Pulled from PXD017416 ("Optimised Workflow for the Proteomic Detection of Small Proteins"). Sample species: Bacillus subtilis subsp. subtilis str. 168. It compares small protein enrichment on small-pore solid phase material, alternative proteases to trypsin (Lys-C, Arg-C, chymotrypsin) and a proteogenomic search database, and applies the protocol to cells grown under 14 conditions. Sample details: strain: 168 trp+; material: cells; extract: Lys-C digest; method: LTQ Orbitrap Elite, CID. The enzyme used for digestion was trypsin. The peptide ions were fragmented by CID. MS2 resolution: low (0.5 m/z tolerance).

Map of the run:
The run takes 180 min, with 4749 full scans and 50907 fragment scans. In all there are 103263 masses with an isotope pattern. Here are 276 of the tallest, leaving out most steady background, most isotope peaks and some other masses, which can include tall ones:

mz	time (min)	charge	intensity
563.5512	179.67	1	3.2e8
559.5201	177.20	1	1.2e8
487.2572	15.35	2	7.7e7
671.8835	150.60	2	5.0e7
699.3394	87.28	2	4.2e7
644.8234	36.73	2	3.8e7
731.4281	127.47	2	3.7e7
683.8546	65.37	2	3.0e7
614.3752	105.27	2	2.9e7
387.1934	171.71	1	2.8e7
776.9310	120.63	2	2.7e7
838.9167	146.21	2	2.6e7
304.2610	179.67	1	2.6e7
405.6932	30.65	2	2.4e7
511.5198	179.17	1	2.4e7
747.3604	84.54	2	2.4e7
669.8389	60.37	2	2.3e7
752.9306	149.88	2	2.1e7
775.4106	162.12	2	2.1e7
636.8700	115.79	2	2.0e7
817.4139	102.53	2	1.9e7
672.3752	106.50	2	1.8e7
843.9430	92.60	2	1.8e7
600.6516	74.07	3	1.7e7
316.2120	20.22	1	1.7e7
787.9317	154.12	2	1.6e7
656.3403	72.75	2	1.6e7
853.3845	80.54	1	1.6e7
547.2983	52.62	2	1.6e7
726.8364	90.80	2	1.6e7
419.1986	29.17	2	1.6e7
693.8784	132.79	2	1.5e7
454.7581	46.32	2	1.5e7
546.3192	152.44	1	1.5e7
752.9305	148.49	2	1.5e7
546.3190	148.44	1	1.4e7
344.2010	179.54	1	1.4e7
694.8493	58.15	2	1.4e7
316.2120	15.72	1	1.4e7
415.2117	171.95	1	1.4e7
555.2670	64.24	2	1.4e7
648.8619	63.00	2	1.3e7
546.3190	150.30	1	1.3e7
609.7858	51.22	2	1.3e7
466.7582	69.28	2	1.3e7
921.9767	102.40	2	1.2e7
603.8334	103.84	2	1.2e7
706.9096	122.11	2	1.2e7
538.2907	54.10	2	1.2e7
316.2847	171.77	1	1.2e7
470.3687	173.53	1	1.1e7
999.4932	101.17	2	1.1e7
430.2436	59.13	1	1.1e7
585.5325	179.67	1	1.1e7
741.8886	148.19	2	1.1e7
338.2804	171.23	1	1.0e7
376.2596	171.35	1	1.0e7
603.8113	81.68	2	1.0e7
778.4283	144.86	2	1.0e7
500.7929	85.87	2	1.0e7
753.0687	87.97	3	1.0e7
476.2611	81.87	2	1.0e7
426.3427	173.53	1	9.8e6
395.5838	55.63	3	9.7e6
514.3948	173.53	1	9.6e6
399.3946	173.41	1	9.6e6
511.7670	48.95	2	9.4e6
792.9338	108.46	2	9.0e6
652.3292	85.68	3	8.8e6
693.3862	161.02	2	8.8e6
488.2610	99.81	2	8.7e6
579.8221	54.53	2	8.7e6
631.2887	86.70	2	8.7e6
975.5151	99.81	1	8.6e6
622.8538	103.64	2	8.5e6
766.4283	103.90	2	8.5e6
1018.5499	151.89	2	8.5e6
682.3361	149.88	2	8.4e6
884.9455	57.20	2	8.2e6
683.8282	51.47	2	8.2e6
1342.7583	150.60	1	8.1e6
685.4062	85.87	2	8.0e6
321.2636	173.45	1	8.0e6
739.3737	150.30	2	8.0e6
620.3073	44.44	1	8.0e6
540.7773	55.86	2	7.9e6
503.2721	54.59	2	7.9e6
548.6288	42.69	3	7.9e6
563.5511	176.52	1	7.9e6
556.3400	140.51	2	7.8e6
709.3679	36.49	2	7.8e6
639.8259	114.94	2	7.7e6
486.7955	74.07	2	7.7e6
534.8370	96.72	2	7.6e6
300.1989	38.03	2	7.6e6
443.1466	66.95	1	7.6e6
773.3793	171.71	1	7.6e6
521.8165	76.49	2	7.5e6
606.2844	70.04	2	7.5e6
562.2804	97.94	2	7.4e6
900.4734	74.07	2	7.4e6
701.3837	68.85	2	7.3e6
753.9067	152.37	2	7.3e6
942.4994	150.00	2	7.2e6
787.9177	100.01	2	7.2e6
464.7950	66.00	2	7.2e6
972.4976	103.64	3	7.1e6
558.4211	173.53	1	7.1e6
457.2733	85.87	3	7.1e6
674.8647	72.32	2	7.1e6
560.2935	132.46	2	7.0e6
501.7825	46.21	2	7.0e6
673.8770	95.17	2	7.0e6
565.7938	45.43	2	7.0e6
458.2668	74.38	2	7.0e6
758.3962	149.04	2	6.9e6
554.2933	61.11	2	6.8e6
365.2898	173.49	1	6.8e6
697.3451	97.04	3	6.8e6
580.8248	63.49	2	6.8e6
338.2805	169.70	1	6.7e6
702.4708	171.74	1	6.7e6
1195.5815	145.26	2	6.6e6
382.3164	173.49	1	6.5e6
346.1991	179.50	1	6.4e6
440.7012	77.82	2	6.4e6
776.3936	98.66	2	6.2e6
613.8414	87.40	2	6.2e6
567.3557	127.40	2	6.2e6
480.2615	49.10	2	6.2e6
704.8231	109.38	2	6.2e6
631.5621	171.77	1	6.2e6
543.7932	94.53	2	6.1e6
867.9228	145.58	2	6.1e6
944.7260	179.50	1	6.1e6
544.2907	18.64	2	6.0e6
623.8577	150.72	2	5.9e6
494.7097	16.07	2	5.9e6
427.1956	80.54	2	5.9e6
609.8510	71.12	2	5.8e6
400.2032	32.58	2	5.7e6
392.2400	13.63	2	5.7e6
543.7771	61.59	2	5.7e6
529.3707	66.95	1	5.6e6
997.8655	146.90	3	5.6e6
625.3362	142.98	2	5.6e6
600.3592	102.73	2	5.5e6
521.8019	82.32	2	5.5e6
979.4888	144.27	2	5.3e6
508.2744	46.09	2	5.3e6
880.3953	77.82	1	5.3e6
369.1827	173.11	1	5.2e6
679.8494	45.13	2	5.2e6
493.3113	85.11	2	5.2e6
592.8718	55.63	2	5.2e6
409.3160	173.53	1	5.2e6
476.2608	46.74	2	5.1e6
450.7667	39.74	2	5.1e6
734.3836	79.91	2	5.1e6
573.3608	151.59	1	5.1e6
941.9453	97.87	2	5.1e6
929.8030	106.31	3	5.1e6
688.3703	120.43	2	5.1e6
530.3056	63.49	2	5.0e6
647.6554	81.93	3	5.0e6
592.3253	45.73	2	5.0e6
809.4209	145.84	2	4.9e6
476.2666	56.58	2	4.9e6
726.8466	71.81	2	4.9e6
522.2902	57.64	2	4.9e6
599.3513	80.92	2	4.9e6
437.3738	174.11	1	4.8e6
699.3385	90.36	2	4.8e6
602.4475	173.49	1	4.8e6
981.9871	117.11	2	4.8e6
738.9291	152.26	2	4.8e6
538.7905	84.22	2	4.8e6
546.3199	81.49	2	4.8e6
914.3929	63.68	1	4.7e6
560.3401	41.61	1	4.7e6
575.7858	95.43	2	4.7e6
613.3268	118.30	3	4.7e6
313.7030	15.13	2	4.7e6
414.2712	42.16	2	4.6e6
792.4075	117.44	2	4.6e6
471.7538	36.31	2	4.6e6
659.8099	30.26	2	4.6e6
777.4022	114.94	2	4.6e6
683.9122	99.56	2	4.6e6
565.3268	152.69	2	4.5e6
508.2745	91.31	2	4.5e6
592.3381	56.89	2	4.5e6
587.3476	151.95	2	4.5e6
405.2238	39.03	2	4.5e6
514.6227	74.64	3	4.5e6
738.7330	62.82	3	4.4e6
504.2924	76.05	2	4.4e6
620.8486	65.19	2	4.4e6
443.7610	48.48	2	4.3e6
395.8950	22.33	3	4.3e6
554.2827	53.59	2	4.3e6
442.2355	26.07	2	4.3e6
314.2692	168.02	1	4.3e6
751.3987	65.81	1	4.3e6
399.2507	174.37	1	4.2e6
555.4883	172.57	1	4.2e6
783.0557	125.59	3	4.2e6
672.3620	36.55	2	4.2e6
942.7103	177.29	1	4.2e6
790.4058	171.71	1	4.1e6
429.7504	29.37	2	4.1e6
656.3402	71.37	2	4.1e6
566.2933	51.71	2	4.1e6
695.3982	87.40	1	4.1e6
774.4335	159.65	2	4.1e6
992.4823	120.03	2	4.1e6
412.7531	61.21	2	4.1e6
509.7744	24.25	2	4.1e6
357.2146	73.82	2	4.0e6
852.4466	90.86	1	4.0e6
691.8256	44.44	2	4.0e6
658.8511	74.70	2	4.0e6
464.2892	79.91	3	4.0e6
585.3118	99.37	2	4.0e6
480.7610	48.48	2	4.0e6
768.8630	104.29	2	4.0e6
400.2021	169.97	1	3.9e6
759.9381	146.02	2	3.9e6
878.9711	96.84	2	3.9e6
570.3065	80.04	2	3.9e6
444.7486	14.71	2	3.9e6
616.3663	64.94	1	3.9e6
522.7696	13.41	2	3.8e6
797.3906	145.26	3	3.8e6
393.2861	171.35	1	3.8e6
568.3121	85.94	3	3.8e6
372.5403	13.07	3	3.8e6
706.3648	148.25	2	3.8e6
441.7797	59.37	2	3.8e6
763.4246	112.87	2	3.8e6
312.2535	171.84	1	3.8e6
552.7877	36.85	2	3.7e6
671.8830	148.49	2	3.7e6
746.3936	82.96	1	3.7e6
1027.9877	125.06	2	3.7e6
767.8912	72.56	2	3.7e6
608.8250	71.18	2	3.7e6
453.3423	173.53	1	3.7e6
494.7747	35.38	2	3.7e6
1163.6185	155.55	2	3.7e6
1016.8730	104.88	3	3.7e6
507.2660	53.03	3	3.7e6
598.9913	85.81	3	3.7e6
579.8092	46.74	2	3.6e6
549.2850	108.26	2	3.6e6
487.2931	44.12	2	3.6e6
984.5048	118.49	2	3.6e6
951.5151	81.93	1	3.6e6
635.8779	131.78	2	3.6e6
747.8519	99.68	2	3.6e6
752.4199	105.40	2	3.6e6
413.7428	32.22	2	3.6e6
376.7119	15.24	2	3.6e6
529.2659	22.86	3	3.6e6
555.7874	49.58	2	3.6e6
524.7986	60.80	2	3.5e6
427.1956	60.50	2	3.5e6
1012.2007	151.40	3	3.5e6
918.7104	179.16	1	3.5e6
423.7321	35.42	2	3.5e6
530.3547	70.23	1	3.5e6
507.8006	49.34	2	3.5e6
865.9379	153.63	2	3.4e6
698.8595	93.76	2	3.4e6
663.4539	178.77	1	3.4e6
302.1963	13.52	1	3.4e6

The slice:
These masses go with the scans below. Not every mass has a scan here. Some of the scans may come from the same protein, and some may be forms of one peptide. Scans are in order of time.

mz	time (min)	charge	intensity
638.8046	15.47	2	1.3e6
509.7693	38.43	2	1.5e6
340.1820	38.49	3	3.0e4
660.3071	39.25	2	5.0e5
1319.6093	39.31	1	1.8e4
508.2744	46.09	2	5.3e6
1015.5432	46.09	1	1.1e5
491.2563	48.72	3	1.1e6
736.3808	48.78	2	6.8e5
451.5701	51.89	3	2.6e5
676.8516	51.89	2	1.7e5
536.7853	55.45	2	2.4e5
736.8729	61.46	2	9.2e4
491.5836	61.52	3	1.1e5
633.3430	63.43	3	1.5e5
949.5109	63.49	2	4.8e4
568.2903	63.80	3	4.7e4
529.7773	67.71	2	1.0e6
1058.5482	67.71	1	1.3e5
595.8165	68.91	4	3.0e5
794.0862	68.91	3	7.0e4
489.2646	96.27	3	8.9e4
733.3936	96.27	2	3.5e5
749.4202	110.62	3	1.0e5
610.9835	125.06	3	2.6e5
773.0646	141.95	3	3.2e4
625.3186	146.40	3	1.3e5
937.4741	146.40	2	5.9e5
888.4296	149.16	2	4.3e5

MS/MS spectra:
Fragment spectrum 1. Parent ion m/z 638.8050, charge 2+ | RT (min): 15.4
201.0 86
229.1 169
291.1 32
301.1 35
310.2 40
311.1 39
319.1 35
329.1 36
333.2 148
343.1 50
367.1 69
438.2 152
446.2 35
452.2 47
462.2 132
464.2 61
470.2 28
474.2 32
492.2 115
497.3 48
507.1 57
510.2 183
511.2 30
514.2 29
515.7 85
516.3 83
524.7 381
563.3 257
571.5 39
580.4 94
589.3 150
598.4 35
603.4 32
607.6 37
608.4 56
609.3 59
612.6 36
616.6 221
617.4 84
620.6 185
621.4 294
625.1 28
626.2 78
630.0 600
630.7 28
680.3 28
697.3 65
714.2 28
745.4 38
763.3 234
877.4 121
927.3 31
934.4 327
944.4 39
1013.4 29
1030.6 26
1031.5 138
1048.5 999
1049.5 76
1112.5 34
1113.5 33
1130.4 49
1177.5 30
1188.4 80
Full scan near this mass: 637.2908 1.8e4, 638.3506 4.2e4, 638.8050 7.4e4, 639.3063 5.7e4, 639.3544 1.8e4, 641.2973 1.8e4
Peak assignments:
mz,ion
333.2,y3
462.2,y4
563.3,y5
763.3,y7
877.4,y8
934.4,y9
1048.5,y10
524.7,y10++
1177.5,y11
589.3,y11++
229.1,b2
343.1,b3
514.2,b5
714.2,b7
944.4,b9
1130.4,b11
745.4,y7-H2O
515.7,y10-H2O++
580.4,y11-H2O++
497.3,b5-NH3
626.2,b6-NH3
697.3,b7-NH3
927.3,b9-NH3
1013.4,b10-H2O
1112.5,b11-H2O
201.0,a2
1031.5,b10 or y10-NH3
630.0,precursor-H2O++
1049.5,y10 13C
First choice: VENGNEATESVK
Confidence: 0.99
From: Glyoxal reductase (yvgN, O32210)

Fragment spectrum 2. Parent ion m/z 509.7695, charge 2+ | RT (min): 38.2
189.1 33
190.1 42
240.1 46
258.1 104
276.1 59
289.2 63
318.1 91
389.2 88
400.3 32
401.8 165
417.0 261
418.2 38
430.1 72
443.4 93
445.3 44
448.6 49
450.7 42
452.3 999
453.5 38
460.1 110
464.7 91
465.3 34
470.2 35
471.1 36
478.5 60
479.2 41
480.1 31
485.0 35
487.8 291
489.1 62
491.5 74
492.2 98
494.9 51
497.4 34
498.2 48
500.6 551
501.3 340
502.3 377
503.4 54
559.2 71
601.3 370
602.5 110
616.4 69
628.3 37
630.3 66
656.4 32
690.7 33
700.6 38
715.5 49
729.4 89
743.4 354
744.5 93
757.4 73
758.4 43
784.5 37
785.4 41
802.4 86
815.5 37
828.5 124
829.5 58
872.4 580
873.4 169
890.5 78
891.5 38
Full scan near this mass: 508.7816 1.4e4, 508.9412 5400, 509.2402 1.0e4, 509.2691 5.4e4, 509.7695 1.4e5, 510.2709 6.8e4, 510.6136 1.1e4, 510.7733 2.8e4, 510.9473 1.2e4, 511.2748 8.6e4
Peak assignments:
mz,ion
276.1,y2
389.2,y3
460.1,y4
616.4,y5
802.4,y6
401.8,y6++
452.3,y7++
559.2,b4
630.3,b5
743.4,b6
872.4,b7
258.1,y2-H2O
784.5,y6-H2O
785.4,y6-NH3
443.4,y7-H2O++
189.1,a2
500.6,precursor-H2O++
744.5,b6 13C
873.4,b7 13C
First choice: DTWRALEK
Confidence: 0.99
From: Glyoxal reductase (yvgN, O32210)

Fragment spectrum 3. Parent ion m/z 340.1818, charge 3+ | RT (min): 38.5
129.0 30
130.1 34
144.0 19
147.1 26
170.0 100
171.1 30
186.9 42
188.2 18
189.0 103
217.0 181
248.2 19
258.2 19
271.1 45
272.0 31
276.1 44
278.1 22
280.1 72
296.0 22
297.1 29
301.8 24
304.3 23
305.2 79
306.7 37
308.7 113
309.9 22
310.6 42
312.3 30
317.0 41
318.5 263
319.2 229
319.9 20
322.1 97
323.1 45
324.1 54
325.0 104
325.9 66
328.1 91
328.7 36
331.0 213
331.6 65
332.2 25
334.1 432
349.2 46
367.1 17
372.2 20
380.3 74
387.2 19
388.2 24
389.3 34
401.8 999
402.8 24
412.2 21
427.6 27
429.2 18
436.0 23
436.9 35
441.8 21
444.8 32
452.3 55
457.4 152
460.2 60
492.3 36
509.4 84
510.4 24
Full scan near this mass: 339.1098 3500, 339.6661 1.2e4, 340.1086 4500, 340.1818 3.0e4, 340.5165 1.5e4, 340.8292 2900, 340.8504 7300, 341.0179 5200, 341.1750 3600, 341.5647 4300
Same neutral mass as scan 2, at another charge and at about the same time. Shared peaks include scan 2's y2, y4 and y6++.
Peak assignments:
mz,ion
147.1,y1
276.1,y2
460.2,y4
308.7,y5++
401.8,y6++
217.0,b2
189.0,a2
334.1,precursor-H2O+++
First choice: DTWRALEK
Confidence: 0.99
From: Glyoxal reductase (yvgN, O32210)

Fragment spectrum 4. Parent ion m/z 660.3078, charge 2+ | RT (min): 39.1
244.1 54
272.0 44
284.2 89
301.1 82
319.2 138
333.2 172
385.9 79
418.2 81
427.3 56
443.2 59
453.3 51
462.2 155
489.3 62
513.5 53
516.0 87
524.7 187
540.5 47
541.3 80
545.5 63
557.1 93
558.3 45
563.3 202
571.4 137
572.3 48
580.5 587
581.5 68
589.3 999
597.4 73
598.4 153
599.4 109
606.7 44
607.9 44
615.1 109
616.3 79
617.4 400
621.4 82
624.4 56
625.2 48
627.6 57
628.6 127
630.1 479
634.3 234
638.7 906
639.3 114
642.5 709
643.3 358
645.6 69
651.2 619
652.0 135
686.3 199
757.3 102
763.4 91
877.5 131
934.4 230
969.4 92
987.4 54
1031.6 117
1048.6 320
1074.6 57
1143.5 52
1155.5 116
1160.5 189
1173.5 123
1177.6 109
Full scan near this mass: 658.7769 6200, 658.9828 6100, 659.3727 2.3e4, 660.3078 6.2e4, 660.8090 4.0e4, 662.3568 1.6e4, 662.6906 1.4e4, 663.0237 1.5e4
Against scan 1, this peptide measures about 43.01 Da heavier. The peaks in common include that scan's y5, y7, y8, y9, y10, y10++, y11 and y11++. Moved by the same mass: scan 1's b2 to 272.0, b7 to 757.3, b9 to 987.4, b11 to 1173.5.
Peak assignments:
mz,ion
333.2,y3
462.2,y4
563.3,y5
634.3,y6
763.4,y7
877.5,y8
934.4,y9
1048.6,y10
524.7,y10++
1177.6,y11
589.3,y11++
272.0,b2
443.2,b4
686.3,b6
757.3,b7
987.4,b9
1074.6,b10
1173.5,b11
1160.5,y11-NH3
580.5,y11-H2O++
969.4,b9-H2O
1155.5,b11-H2O
244.1,a2
651.2,precursor-H2O++
First choice: (carb)-VENGNEATESVK
Confidence: 0.85
From: Glyoxal reductase (yvgN, O32210)

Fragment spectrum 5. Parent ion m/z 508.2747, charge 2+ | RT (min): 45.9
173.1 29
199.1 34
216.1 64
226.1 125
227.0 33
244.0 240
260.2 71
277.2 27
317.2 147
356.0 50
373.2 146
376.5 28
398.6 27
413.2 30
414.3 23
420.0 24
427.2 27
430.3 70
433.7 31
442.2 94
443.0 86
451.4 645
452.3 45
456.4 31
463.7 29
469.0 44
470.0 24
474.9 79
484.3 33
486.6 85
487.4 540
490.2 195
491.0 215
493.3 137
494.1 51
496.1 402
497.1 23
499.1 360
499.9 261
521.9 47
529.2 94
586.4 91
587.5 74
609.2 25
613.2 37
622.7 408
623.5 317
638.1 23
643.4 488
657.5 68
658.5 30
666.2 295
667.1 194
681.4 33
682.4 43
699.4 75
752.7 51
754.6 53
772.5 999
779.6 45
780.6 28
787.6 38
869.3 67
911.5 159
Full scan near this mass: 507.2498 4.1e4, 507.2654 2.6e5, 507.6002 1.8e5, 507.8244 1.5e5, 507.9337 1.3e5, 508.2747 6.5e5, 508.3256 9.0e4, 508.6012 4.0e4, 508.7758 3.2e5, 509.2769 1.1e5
Peak assignments:
mz,ion
260.2,y2
317.2,y3
430.3,y4
487.4,y5
586.4,y6
643.4,y7
772.5,y8
451.4,y9++
244.0,b2
373.2,b3
529.2,b5
699.4,b7
226.1,b2-H2O
356.0,b3-NH3
413.2,b4-NH3
682.4,b7-NH3
216.1,a2
499.1,precursor-H2O++
First choice: NEEGVGIGIK
Confidence: 0.99
From: Glyoxal reductase (yvgN, O32210)

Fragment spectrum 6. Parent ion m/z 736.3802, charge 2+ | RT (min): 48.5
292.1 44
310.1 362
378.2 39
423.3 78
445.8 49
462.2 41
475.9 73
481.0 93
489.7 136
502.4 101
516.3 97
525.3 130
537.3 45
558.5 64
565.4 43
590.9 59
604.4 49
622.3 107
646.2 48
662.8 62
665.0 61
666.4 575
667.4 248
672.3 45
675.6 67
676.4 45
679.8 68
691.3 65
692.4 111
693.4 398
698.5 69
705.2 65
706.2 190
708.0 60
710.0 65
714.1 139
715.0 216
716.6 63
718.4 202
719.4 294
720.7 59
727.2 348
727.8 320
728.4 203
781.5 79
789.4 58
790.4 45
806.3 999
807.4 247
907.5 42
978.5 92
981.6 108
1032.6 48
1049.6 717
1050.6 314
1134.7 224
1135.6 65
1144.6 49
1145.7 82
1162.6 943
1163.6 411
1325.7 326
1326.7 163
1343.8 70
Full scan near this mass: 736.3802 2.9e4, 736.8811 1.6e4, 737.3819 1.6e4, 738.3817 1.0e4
Peak assignments:
mz,ion
310.1,y2
423.3,y3
565.4,y5
666.4,y6
781.5,y7
981.6,y9
691.3,b6
806.3,b7
907.5,b8
978.5,b9
489.7,b9++
1049.6,b10
525.3,b10++
1162.6,b11
1325.7,b12
292.1,y2-H2O
789.4,b7-NH3
1144.6,b11-H2O
727.2,precursor-H2O++
667.4,y6 13C
807.4,b7 13C
1050.6,b10 13C
1163.6,b11 13C
1326.7,b12 13C
First choice: NGYRSIDTAAIYK
Confidence: 0.99
From: Glyoxal reductase (yvgN, O32210)

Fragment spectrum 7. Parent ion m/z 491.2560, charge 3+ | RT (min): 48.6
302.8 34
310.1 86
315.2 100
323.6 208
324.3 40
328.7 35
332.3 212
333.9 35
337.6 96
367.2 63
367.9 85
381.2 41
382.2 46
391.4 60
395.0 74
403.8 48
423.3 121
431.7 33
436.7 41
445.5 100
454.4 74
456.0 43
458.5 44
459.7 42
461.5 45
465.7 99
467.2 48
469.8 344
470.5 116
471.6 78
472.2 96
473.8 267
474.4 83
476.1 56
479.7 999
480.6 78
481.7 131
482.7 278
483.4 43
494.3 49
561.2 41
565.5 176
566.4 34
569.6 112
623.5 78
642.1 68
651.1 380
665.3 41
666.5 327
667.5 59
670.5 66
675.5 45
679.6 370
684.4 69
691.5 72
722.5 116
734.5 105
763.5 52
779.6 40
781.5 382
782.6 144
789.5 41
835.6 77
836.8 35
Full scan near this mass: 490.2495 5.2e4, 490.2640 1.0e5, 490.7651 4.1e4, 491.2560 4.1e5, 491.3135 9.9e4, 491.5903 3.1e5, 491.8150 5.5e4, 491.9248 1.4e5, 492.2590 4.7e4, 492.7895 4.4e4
The same neutral mass as scan 6, in a different charge state and at about the same time. Shared peaks include that scan's b6, y2, y3, y5, y6 and y7.
Peak assignments:
mz,ion
310.1,y2
423.3,y3
494.3,y4
565.5,y5
666.5,y6
333.9,y6++
781.5,y7
391.4,y7++
569.6,y10++
651.1,y11++
679.6,y12++
691.5,b6
403.8,b7++
445.5,b8-H2O++
566.4,y5 13C
667.5,y6 13C
782.6,y7 13C
First choice: NGYRSIDTAAIYK
Confidence: 0.99
From: Glyoxal reductase (yvgN, O32210)

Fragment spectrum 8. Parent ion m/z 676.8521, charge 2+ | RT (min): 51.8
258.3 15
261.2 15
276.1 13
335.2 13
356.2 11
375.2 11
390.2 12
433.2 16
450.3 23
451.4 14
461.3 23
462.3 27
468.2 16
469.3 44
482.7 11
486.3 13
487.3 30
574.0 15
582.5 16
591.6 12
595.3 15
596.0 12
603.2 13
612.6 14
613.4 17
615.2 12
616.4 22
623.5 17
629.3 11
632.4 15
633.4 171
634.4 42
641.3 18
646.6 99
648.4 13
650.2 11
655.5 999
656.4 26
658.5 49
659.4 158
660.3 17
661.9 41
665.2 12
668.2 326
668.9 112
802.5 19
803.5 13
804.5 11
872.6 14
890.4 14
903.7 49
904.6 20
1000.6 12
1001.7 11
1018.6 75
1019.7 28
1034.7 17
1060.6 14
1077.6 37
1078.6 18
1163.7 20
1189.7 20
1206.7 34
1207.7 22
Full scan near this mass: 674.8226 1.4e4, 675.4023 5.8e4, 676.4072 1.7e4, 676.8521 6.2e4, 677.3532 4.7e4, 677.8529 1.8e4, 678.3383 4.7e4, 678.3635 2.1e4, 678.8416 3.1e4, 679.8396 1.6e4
Against scan 2, the neutral mass is about 334.17 Da heavier. Recurring here: that scan's y5. Moved by the same mass: scan 2's b6 to 1077.6 (b8 here), b7 to 1206.7 (b9 here).
Peak assignments:
mz,ion
616.4,y5
903.7,y7
1018.6,y8
450.3,b3
1077.6,b8
1206.7,b9
668.2,precursor-H2O++
904.6,y7 13C
1019.7,y8 13C
1078.6,b8 13C
1207.7,b9 13C
First choice: (carb)-YKDTWRALEK
Confidence: 0.55
Runners-up: YK(carb)DTWRALEK (0.35)
From: Glyoxal reductase (yvgN, O32210)

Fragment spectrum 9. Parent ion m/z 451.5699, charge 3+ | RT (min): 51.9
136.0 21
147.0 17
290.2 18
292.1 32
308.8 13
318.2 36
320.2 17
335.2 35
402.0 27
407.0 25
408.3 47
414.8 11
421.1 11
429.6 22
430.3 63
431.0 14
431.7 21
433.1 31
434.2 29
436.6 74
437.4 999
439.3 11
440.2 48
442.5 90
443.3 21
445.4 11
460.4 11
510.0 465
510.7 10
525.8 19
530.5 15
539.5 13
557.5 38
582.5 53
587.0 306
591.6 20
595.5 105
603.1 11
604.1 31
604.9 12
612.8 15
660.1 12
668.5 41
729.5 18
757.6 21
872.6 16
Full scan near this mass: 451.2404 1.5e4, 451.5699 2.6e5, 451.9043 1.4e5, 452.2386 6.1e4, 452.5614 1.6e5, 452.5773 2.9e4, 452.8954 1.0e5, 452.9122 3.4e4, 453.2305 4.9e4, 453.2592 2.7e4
Peak assignments:
mz,ion
402.0,y6++
510.0,y8++
595.5,y9++
335.2,b2
604.1,b9++
318.2,b2-NH3
433.1,b3-NH3
First choice: YK(carb)DTWRALEK
Confidence: 0.50
Runners-up: (carb)-YKDTWRALEK (0.40)
From: Glyoxal reductase (yvgN, O32210)

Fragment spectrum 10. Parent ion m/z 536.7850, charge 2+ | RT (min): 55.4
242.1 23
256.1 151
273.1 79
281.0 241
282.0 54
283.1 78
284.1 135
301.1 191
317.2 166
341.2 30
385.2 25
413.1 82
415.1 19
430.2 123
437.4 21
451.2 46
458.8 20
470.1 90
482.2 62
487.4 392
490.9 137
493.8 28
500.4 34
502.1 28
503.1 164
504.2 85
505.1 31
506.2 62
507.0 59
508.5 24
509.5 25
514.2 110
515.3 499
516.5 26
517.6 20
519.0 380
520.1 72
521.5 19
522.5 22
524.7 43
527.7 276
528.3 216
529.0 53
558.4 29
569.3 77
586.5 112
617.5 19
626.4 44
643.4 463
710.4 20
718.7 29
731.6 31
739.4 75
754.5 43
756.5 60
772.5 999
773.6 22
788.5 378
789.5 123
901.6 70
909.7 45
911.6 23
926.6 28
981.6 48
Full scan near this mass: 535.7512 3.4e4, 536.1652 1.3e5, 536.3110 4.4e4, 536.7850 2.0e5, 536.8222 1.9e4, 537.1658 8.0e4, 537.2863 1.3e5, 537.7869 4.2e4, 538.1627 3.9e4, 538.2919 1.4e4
Relative to scan 5, this peptide measures about 57.02 Da heavier. Shared peaks include scan 5's y3, y5, y6, y7 and y8. Shifted by that mass: that scan's b2 to 301.1, b3 to 430.2, b7 to 756.5.
Peak assignments:
mz,ion
317.2,y3
487.4,y5
586.5,y6
643.4,y7
772.5,y8
901.6,y9
301.1,b2
430.2,b3
756.5,b7
926.6,b9
754.5,y8-H2O
283.1,b2-H2O
284.1,b2-NH3
413.1,b3-NH3
470.1,b4-NH3
569.3,b5-NH3
739.4,b7-NH3
273.1,a2
527.7,precursor-H2O++
773.6,y8 13C
First choice: (cam)-NEEGVGIGIK
Confidence: 0.70
From: Glyoxal reductase (yvgN, O32210), if the peptide is right

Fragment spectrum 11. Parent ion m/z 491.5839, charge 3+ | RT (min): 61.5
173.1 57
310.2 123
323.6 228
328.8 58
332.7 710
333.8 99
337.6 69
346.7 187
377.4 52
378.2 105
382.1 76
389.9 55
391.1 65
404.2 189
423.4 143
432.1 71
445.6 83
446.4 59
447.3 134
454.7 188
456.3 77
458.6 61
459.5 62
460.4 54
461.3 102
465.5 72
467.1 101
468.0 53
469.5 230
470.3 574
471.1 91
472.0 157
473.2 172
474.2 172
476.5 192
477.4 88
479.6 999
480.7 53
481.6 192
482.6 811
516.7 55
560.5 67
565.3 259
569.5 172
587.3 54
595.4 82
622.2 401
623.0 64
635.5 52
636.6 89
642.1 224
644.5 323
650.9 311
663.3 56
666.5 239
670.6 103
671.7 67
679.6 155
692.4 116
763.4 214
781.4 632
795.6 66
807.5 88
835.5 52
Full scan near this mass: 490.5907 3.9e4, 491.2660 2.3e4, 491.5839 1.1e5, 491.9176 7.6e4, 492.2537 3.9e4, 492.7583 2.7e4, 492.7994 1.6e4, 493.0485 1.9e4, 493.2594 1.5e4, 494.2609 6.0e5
Relative to scan 7, the neutral mass is about 0.98 Da heavier. Recurring here: scan 7's y2, y3, y5, y6, y7, y10++, y11++ and y12++.
Peak assignments:
mz,ion
310.2,y2
423.4,y3
565.3,y5
666.5,y6
781.4,y7
569.5,y10++
650.9,y11++
679.6,y12++
173.1,b2
692.4,b6
346.7,b6++
807.5,b7
404.2,b7++
454.7,b8++
First choice: N(deam)GYRSIDTAAIYK
Confidence: 0.95
From: Glyoxal reductase (yvgN, O32210)

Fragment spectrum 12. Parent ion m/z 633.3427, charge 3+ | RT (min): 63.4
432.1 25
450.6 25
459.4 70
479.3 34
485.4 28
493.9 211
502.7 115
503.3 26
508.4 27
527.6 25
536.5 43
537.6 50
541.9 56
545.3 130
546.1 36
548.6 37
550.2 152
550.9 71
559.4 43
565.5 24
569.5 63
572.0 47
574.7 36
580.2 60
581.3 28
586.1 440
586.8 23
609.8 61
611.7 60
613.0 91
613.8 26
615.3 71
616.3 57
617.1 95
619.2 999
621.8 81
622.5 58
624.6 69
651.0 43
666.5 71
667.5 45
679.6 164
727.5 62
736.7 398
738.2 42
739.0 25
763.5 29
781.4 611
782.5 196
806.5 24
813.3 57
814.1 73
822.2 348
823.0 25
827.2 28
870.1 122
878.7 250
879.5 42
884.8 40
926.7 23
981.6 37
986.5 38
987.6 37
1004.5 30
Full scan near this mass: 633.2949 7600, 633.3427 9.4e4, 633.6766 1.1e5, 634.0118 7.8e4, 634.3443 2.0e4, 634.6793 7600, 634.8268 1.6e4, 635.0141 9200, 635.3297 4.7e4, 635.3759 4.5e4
Against scan 7, this peptide measures about 426.26 Da heavier. The peaks in common include scan 7's y6, y7 and y12++. Shifted by that mass, divided by the ion's charge: that scan's b7++ to 617.1 (b11++ here).
Peak assignments:
mz,ion
666.5,y6
781.4,y7
981.6,y9
679.6,y12++
736.7,y13++
822.2,y14++
878.7,y15++
586.1,y15+++
1004.5,b9
502.7,b9++
617.1,b11++
550.2,b10-H2O++
782.5,y7 13C
First choice: AAIK(carb)NGYRSIDTAAIYK
Confidence: 0.85
From: Glyoxal reductase (yvgN, O32210)

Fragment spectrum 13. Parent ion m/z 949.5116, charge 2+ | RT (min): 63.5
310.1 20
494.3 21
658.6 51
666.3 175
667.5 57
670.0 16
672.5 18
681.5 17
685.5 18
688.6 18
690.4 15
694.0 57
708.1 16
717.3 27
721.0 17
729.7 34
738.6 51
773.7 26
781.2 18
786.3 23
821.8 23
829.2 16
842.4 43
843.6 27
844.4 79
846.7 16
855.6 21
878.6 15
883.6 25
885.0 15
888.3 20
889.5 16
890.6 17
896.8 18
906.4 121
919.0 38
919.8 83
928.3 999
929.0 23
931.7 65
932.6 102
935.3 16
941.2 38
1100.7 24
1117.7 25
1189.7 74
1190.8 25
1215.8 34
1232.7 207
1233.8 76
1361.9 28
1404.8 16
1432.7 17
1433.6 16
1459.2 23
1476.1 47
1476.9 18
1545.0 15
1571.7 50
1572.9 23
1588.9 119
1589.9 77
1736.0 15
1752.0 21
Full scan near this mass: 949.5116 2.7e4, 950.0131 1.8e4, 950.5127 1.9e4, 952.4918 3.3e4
Relative to scan 7, the neutral mass is about 426.26 Da heavier. The peaks in common include that scan's y4 and y6. Moved by the same mass: that scan's b6 to 1117.7 (b10 here).
Peak assignments:
mz,ion
494.3,y4
666.3,y6
1117.7,b10
1232.7,b11
1404.8,b13
738.6,b14++
1588.9,b15
1752.0,b16
1100.7,b10-NH3
1215.8,b11-NH3
1233.8,b11 13C
1589.9,b15 13C
First choice: AAIK(carb)NGYRSIDTAAIYK
Confidence: 0.80
From: Glyoxal reductase (yvgN, O32210), if the peptide is right

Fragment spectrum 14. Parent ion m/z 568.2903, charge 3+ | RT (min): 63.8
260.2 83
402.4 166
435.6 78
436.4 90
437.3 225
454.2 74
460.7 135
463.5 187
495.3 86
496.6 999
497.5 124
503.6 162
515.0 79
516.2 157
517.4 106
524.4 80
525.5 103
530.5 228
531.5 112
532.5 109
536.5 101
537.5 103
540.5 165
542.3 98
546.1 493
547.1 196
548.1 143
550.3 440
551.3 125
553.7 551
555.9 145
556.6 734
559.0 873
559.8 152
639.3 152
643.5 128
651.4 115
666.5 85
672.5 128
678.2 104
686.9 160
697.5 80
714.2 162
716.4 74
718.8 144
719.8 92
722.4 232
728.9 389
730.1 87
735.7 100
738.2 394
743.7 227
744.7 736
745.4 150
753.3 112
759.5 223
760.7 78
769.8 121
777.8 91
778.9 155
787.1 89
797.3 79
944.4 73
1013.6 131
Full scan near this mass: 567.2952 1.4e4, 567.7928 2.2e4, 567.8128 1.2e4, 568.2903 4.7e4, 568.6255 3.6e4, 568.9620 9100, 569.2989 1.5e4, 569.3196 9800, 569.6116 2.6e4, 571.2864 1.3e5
Against scan 1, the neutral mass is about 426.25 Da heavier. The peaks in common include that scan's b9. Shifted by that mass, divided by the ion's charge: scan 1's y3 to 759.5 (y7 here), y10++ to 738.2 (y14++ here).
Peak assignments:
mz,ion
260.2,y2
402.4,y4
672.5,y6
759.5,y7
495.3,y9++
738.2,y14++
944.4,b9
516.2,b10++
651.4,b12++
686.9,b13++
722.4,b14++
778.9,b15++
797.3,b8-H2O
760.7,y7 13C
First choice: VENGNEATESVK(carb)AAIK
Confidence: 0.90
From: Glyoxal reductase (yvgN, O32210)

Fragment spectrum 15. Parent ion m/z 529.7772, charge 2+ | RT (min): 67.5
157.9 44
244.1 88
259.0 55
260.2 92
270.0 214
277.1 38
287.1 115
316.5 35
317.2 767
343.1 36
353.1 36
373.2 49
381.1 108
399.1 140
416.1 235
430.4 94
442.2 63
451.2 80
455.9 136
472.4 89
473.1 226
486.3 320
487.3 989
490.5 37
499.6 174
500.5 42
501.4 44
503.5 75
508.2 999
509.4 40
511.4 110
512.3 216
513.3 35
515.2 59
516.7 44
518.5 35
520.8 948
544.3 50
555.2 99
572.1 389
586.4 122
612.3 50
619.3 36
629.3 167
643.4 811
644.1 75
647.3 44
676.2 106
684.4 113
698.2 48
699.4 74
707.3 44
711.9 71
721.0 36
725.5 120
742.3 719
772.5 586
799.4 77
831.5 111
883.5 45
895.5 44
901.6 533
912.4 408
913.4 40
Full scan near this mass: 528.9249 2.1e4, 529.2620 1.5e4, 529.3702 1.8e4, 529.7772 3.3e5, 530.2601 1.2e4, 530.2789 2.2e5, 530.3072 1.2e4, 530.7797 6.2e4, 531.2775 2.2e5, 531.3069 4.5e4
Compared with scan 5, this peptide measures about 43.00 Da heavier. Recurring here: that scan's y2, y3, y4, y5, y6, y7, y8 and y9++. Shifted by that mass: scan 5's b2 to 287.1, b3 to 416.1, b5 to 572.1, b7 to 742.3.
Peak assignments:
mz,ion
260.2,y2
317.2,y3
430.4,y4
487.3,y5
244.1,y5++
586.4,y6
643.4,y7
772.5,y8
901.6,y9
451.2,y9++
157.9,b1
287.1,b2
416.1,b3
473.1,b4
572.1,b5
629.3,b6
742.3,b7
799.4,b8
912.4,b9
883.5,y9-H2O
270.0,b2-NH3
399.1,b3-NH3
555.2,b5-NH3
612.3,b6-NH3
259.0,a2
544.3,a5
520.8,precursor-H2O++
913.4,b9 13C
First choice: (carb)-NEEGVGIGIK
Confidence: 0.85
From: Glyoxal reductase (yvgN, O32210)

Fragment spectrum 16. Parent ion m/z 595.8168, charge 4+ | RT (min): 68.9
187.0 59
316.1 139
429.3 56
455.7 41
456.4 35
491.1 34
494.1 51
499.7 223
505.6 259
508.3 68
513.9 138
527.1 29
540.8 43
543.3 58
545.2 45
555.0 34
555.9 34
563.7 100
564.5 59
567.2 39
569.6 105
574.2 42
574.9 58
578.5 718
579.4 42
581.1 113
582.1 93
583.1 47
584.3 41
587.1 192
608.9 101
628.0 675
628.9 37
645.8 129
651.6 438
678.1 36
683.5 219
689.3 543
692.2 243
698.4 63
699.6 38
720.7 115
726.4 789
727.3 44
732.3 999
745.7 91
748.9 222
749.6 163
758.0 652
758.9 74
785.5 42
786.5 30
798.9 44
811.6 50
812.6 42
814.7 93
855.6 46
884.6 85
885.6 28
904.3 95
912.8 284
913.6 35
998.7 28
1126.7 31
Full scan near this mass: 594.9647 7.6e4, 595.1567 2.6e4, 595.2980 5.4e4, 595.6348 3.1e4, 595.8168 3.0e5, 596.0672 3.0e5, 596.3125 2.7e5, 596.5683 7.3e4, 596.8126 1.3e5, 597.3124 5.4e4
Peak assignments:
mz,ion
513.9,y8++
578.5,y9++
628.0,y10++
692.2,y11++
748.9,y12++
912.8,y15++
608.9,y15+++
651.6,y16+++
689.3,y17+++
732.3,y18+++
187.0,b2
316.1,b3
429.3,b4
785.5,b7
884.6,b8
1126.7,b10
563.7,b10++
678.1,b12++
745.7,b19+++
499.7,b9++ or y12+++
885.6,b8 13C
First choice: DAEIKPMVNQVEFHPRLTQK
Confidence: 0.99
From: Glyoxal reductase (yvgN, O32210)

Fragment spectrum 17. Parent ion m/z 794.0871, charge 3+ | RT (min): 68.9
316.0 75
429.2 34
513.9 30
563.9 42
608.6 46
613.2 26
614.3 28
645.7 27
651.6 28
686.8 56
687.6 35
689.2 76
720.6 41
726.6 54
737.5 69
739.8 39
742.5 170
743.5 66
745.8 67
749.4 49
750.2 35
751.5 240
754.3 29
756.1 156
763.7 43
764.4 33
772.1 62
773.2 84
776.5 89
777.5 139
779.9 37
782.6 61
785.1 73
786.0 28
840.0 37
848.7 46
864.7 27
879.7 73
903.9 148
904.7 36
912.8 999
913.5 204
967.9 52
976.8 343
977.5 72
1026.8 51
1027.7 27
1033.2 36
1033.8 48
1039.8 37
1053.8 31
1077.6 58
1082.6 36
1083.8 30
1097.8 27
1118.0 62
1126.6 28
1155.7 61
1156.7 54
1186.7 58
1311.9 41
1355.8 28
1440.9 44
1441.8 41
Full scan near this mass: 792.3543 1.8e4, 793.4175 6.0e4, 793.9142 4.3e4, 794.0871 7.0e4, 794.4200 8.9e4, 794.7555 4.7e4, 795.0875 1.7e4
The same neutral mass as scan 16, in a different charge state and at about the same time. Shared peaks include that scan's b3, b4, b10, b10++ and y15++.
Peak assignments:
mz,ion
742.5,y6
879.7,y7
1026.8,y8
1155.7,y9
912.8,y15++
976.8,y16++
1033.2,y17++
1097.8,y18++
756.1,y19+++
316.0,b3
429.2,b4
1126.6,b10
563.9,b10++
751.5,b13++
1053.8,b18++
903.9,y15-H2O++ or y15-NH3++
743.5,y6 13C
1027.7,y8 13C
1156.7,y9 13C
First choice: DAEIKPMVNQVEFHPRLTQK
Confidence: 0.99
From: Glyoxal reductase (yvgN, O32210)

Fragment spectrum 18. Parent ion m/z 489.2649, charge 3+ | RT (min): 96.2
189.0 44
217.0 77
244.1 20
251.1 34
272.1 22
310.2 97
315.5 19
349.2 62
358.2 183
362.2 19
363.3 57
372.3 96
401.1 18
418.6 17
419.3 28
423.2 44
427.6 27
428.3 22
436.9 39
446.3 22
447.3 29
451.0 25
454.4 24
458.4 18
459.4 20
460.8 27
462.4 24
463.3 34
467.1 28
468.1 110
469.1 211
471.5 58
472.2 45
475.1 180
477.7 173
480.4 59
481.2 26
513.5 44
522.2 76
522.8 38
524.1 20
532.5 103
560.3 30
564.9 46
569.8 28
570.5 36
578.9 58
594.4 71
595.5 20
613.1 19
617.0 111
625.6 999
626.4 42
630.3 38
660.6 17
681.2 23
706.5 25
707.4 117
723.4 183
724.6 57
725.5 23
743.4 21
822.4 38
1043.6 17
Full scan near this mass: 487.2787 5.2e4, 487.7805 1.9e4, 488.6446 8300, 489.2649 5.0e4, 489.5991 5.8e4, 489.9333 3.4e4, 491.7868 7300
Relative to scan 2, this peptide measures about 447.25 Da heavier. Shared peaks include scan 2's b5 and b6. Shifted by that mass, divided by the ion's charge: scan 2's y2 to 723.4 (y5 here), y6++ to 625.6 (y9++ here).
Peak assignments:
mz,ion
310.2,y2
423.2,y3
594.4,y4
723.4,y5
454.4,y7++
532.5,y8++
625.6,y9++
217.0,b2
630.3,b5
743.4,b6
372.3,b6++
436.9,b7++
1043.6,b8
578.9,b9++
595.5,y4 13C
First choice: DTWRALEK(carb)LYK
Confidence: 0.90
From: Glyoxal reductase (yvgN, O32210)

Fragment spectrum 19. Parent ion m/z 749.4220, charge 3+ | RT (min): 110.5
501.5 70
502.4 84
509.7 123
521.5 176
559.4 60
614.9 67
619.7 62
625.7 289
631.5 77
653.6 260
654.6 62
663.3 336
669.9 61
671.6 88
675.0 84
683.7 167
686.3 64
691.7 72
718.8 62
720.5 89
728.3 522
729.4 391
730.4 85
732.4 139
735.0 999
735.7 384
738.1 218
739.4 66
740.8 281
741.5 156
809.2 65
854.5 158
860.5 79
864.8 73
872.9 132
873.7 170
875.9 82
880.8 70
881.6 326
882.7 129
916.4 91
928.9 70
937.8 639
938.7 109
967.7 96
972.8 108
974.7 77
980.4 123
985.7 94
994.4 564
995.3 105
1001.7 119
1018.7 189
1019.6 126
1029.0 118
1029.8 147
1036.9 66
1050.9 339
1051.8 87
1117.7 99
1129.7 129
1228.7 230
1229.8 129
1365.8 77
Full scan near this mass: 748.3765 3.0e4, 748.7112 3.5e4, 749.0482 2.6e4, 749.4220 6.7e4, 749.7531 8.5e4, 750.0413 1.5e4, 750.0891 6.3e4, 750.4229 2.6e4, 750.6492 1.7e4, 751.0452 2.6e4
Peak assignments:
mz,ion
502.4,y4
631.5,y5
881.6,y7
1018.7,y8
1117.7,y9
875.9,y15++
967.7,y17++
653.6,b6
854.5,b8
1001.7,b9
501.5,b9++
1129.7,b10
1228.7,b11
1365.8,b12
683.7,b12++
872.9,b15++
937.8,b16++
994.4,b17++
663.3,b17+++
1050.9,b18++
1036.9,y18-H2O++
625.7,b16+++ or a6
654.6,b6 13C
882.7,y7 13C
1019.6,y8 13C
1229.8,b11 13C
First choice: (carb)-IRAIGVSNFQVHHLEELLK
Confidence: 0.80
From: Glyoxal reductase (yvgN, O32210), if the peptide is right

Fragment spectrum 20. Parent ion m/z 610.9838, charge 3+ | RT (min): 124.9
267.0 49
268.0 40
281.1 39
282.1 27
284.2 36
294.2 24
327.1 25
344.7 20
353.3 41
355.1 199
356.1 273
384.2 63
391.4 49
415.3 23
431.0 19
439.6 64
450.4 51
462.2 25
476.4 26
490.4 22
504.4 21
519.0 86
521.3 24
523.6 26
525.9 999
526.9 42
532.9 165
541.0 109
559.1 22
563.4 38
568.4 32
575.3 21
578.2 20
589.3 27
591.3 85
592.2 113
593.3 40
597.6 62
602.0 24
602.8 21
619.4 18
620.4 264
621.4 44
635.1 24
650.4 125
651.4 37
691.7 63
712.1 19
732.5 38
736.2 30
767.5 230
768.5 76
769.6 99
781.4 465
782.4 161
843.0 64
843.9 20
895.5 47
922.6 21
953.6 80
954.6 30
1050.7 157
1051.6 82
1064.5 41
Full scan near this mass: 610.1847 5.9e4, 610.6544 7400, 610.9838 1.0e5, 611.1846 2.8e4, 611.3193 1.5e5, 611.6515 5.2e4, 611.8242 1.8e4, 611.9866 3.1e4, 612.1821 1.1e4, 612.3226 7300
Peak assignments:
mz,ion
294.2,y2
450.4,y4
563.4,y5
620.4,y6
767.5,y7
953.6,y8
1050.7,y9
525.9,y9++
591.3,y10++
521.3,b5
650.4,b6
781.4,b7
1064.5,b9
532.9,b9++
769.6,b14++
843.0,b15++
621.4,y6 13C
651.4,b6 13C
768.5,y7 13C
782.4,b7 13C
954.6,y8 13C
1051.6,y9 13C
First choice: LHNGVEMPWFGLGVFK
Confidence: 0.99
From: Glyoxal reductase (yvgN, O32210)

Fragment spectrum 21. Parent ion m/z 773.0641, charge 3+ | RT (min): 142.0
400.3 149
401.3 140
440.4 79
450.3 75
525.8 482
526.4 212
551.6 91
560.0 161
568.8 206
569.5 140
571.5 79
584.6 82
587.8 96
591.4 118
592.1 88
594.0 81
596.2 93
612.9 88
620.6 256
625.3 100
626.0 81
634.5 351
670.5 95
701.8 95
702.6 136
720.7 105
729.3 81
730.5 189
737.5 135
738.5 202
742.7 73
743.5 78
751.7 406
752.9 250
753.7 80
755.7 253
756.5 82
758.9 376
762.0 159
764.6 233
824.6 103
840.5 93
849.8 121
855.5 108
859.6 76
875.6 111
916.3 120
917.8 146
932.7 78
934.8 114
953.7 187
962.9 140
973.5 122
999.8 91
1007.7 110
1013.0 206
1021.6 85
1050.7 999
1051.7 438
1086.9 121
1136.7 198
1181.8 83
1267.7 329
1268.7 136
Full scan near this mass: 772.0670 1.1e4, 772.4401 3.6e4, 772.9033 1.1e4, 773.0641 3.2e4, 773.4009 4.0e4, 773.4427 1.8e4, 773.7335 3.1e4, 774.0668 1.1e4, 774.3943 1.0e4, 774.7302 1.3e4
Relative to scan 20, this peptide measures about 486.24 Da heavier. The peaks in common include scan 20's y4, y6, y8, y9, y9++ and y10++. Shifted by that mass: scan 20's b5 to 1007.7 (b9 here), b6 to 1136.7 (b10 here), b7 to 1267.7 (b11 here).
Peak assignments:
mz,ion
450.3,y4
620.6,y6
953.7,y8
1050.7,y9
525.8,y9++
1181.8,y10
591.4,y10++
859.6,y15++
916.3,y16++
737.5,b6
1007.7,b9
1136.7,b10
1267.7,b11
634.5,b11++
849.8,b14++
934.8,b16++
560.0,b10-H2O++
840.5,b14-H2O++
1051.7,y9 13C
1268.7,b11 13C
First choice: (carb)-DTVKLHNGVEMPWFGLGVFK
Confidence: 0.55
Runners-up: DTVK(carb)LHNGVEMPWFGLGVFK (0.30)
From: Glyoxal reductase (yvgN, O32210)

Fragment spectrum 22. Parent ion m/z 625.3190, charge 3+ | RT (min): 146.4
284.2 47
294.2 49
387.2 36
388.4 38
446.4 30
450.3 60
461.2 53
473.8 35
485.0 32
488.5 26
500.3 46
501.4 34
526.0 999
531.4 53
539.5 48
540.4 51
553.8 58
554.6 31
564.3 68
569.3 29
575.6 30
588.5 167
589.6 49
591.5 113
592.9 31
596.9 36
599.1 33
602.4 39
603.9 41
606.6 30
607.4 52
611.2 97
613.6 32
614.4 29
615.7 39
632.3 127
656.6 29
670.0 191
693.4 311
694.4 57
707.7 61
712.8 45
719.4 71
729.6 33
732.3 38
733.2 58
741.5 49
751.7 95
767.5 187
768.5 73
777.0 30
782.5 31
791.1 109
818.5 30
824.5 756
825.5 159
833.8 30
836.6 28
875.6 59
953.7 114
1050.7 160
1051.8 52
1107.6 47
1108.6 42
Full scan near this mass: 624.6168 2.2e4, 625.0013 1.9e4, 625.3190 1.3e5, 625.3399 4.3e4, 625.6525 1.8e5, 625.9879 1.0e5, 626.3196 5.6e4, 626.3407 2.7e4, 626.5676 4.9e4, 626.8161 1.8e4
Against scan 20, this peptide measures about 43.01 Da heavier. The peaks in common include that scan's y4, y7, y8, y9, y9++ and y10++. Moved by the same mass: that scan's b5 to 564.3, b6 to 693.4, b7 to 824.5, b9 to 1107.6.
Peak assignments:
mz,ion
450.3,y4
767.5,y7
953.7,y8
1050.7,y9
526.0,y9++
591.5,y10++
564.3,b5
693.4,b6
824.5,b7
461.2,b8++
1107.6,b9
741.5,b13++
791.1,y14++ or b14++
694.4,b6 13C
768.5,y7 13C
825.5,b7 13C
1051.8,y9 13C
First choice: (carb)-LHNGVEMPWFGLGVFK
Confidence: 0.85
From: Glyoxal reductase (yvgN, O32210)

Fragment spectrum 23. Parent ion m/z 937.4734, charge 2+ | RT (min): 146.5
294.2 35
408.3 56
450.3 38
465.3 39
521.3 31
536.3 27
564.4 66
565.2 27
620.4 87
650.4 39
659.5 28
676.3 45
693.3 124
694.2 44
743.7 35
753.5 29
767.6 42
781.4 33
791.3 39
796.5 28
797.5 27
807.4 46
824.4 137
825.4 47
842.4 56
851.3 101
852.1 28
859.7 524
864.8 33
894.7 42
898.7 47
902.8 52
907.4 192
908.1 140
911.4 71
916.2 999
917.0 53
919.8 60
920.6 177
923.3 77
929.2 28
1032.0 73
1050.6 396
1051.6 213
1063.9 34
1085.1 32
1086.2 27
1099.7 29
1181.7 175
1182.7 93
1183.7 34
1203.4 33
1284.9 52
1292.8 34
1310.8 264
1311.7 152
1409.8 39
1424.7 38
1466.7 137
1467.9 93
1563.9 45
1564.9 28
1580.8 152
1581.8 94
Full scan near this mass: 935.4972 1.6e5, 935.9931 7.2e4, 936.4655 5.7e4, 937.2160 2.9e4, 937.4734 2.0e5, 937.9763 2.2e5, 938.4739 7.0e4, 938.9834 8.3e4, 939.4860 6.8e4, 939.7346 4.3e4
The same neutral mass as scan 22, at another charge and at about the same time. The peaks in common include scan 22's b5, b6, b7, y4, y7 and y9.
Peak assignments:
mz,ion
450.3,y4
620.4,y6
767.6,y7
1050.6,y9
1181.7,y10
1310.8,y11
1409.8,y12
1466.7,y13
859.7,y15++
408.3,b3
465.3,b4
564.4,b5
693.3,b6
824.4,b7
1311.7,b11
1424.7,b12
1292.8,y11-H2O
676.3,b6-NH3
807.4,b7-NH3
536.3,a5
796.5,a7
1580.8,y14 or b14
694.2,b6 13C
825.4,b7 13C
1051.6,y9 13C
1182.7,y10 13C
1467.9,y13 13C
First choice: (carb)-LHNGVEMPWFGLGVFK
Confidence: 0.90
From: Glyoxal reductase (yvgN, O32210)

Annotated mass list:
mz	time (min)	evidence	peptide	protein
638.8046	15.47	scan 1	VENGNEATESVK	yvgN
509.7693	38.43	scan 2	DTWRALEK	yvgN
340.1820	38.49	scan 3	DTWRALEK	yvgN
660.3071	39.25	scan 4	(carb)-VENGNEATESVK	yvgN
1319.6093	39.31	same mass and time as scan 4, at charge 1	(carb)-VENGNEATESVK	yvgN
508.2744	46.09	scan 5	NEEGVGIGIK	yvgN
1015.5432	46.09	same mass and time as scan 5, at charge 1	NEEGVGIGIK	yvgN
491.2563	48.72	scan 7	NGYRSIDTAAIYK	yvgN
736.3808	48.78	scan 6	NGYRSIDTAAIYK	yvgN
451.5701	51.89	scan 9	YK(carb)DTWRALEK (site uncertain)	yvgN
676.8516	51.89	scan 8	(carb)-YKDTWRALEK (site uncertain)	yvgN
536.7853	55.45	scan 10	(cam)-NEEGVGIGIK (uncertain)	yvgN, if the peptide is right
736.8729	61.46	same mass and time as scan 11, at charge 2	N(deam)GYRSIDTAAIYK	yvgN
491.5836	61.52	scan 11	N(deam)GYRSIDTAAIYK	yvgN
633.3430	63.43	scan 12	AAIK(carb)NGYRSIDTAAIYK	yvgN
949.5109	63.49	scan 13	AAIK(carb)NGYRSIDTAAIYK (uncertain)	yvgN, if the peptide is right
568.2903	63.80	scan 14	VENGNEATESVK(carb)AAIK	yvgN
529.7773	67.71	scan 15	(carb)-NEEGVGIGIK	yvgN
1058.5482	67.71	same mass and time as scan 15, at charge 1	(carb)-NEEGVGIGIK	yvgN
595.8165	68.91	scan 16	DAEIKPMVNQVEFHPRLTQK	yvgN
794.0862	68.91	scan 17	DAEIKPMVNQVEFHPRLTQK	yvgN
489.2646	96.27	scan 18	DTWRALEK(carb)LYK	yvgN
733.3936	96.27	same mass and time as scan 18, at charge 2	DTWRALEK(carb)LYK	yvgN
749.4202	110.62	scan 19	(carb)-IRAIGVSNFQVHHLEELLK (uncertain)	yvgN, if the peptide is right
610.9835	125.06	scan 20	LHNGVEMPWFGLGVFK	yvgN
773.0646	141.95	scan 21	(carb)-DTVKLHNGVEMPWFGLGVFK (site uncertain)	yvgN
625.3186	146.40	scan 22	(carb)-LHNGVEMPWFGLGVFK	yvgN
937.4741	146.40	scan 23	(carb)-LHNGVEMPWFGLGVFK	yvgN
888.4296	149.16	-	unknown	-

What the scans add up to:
- Scans 1, 2, 3, 4, 5, 6, 7, 8, 9, 11, 12, 14, 15, 16, 17, 18, 20, 21, 22 and 23: 11 peptides of Glyoxal reductase (yvgN, O32210). These scans cover residues 7-65, 119-131 and 154-173 of its 276 residues. Scans 10, 13 and 19 may belong here too.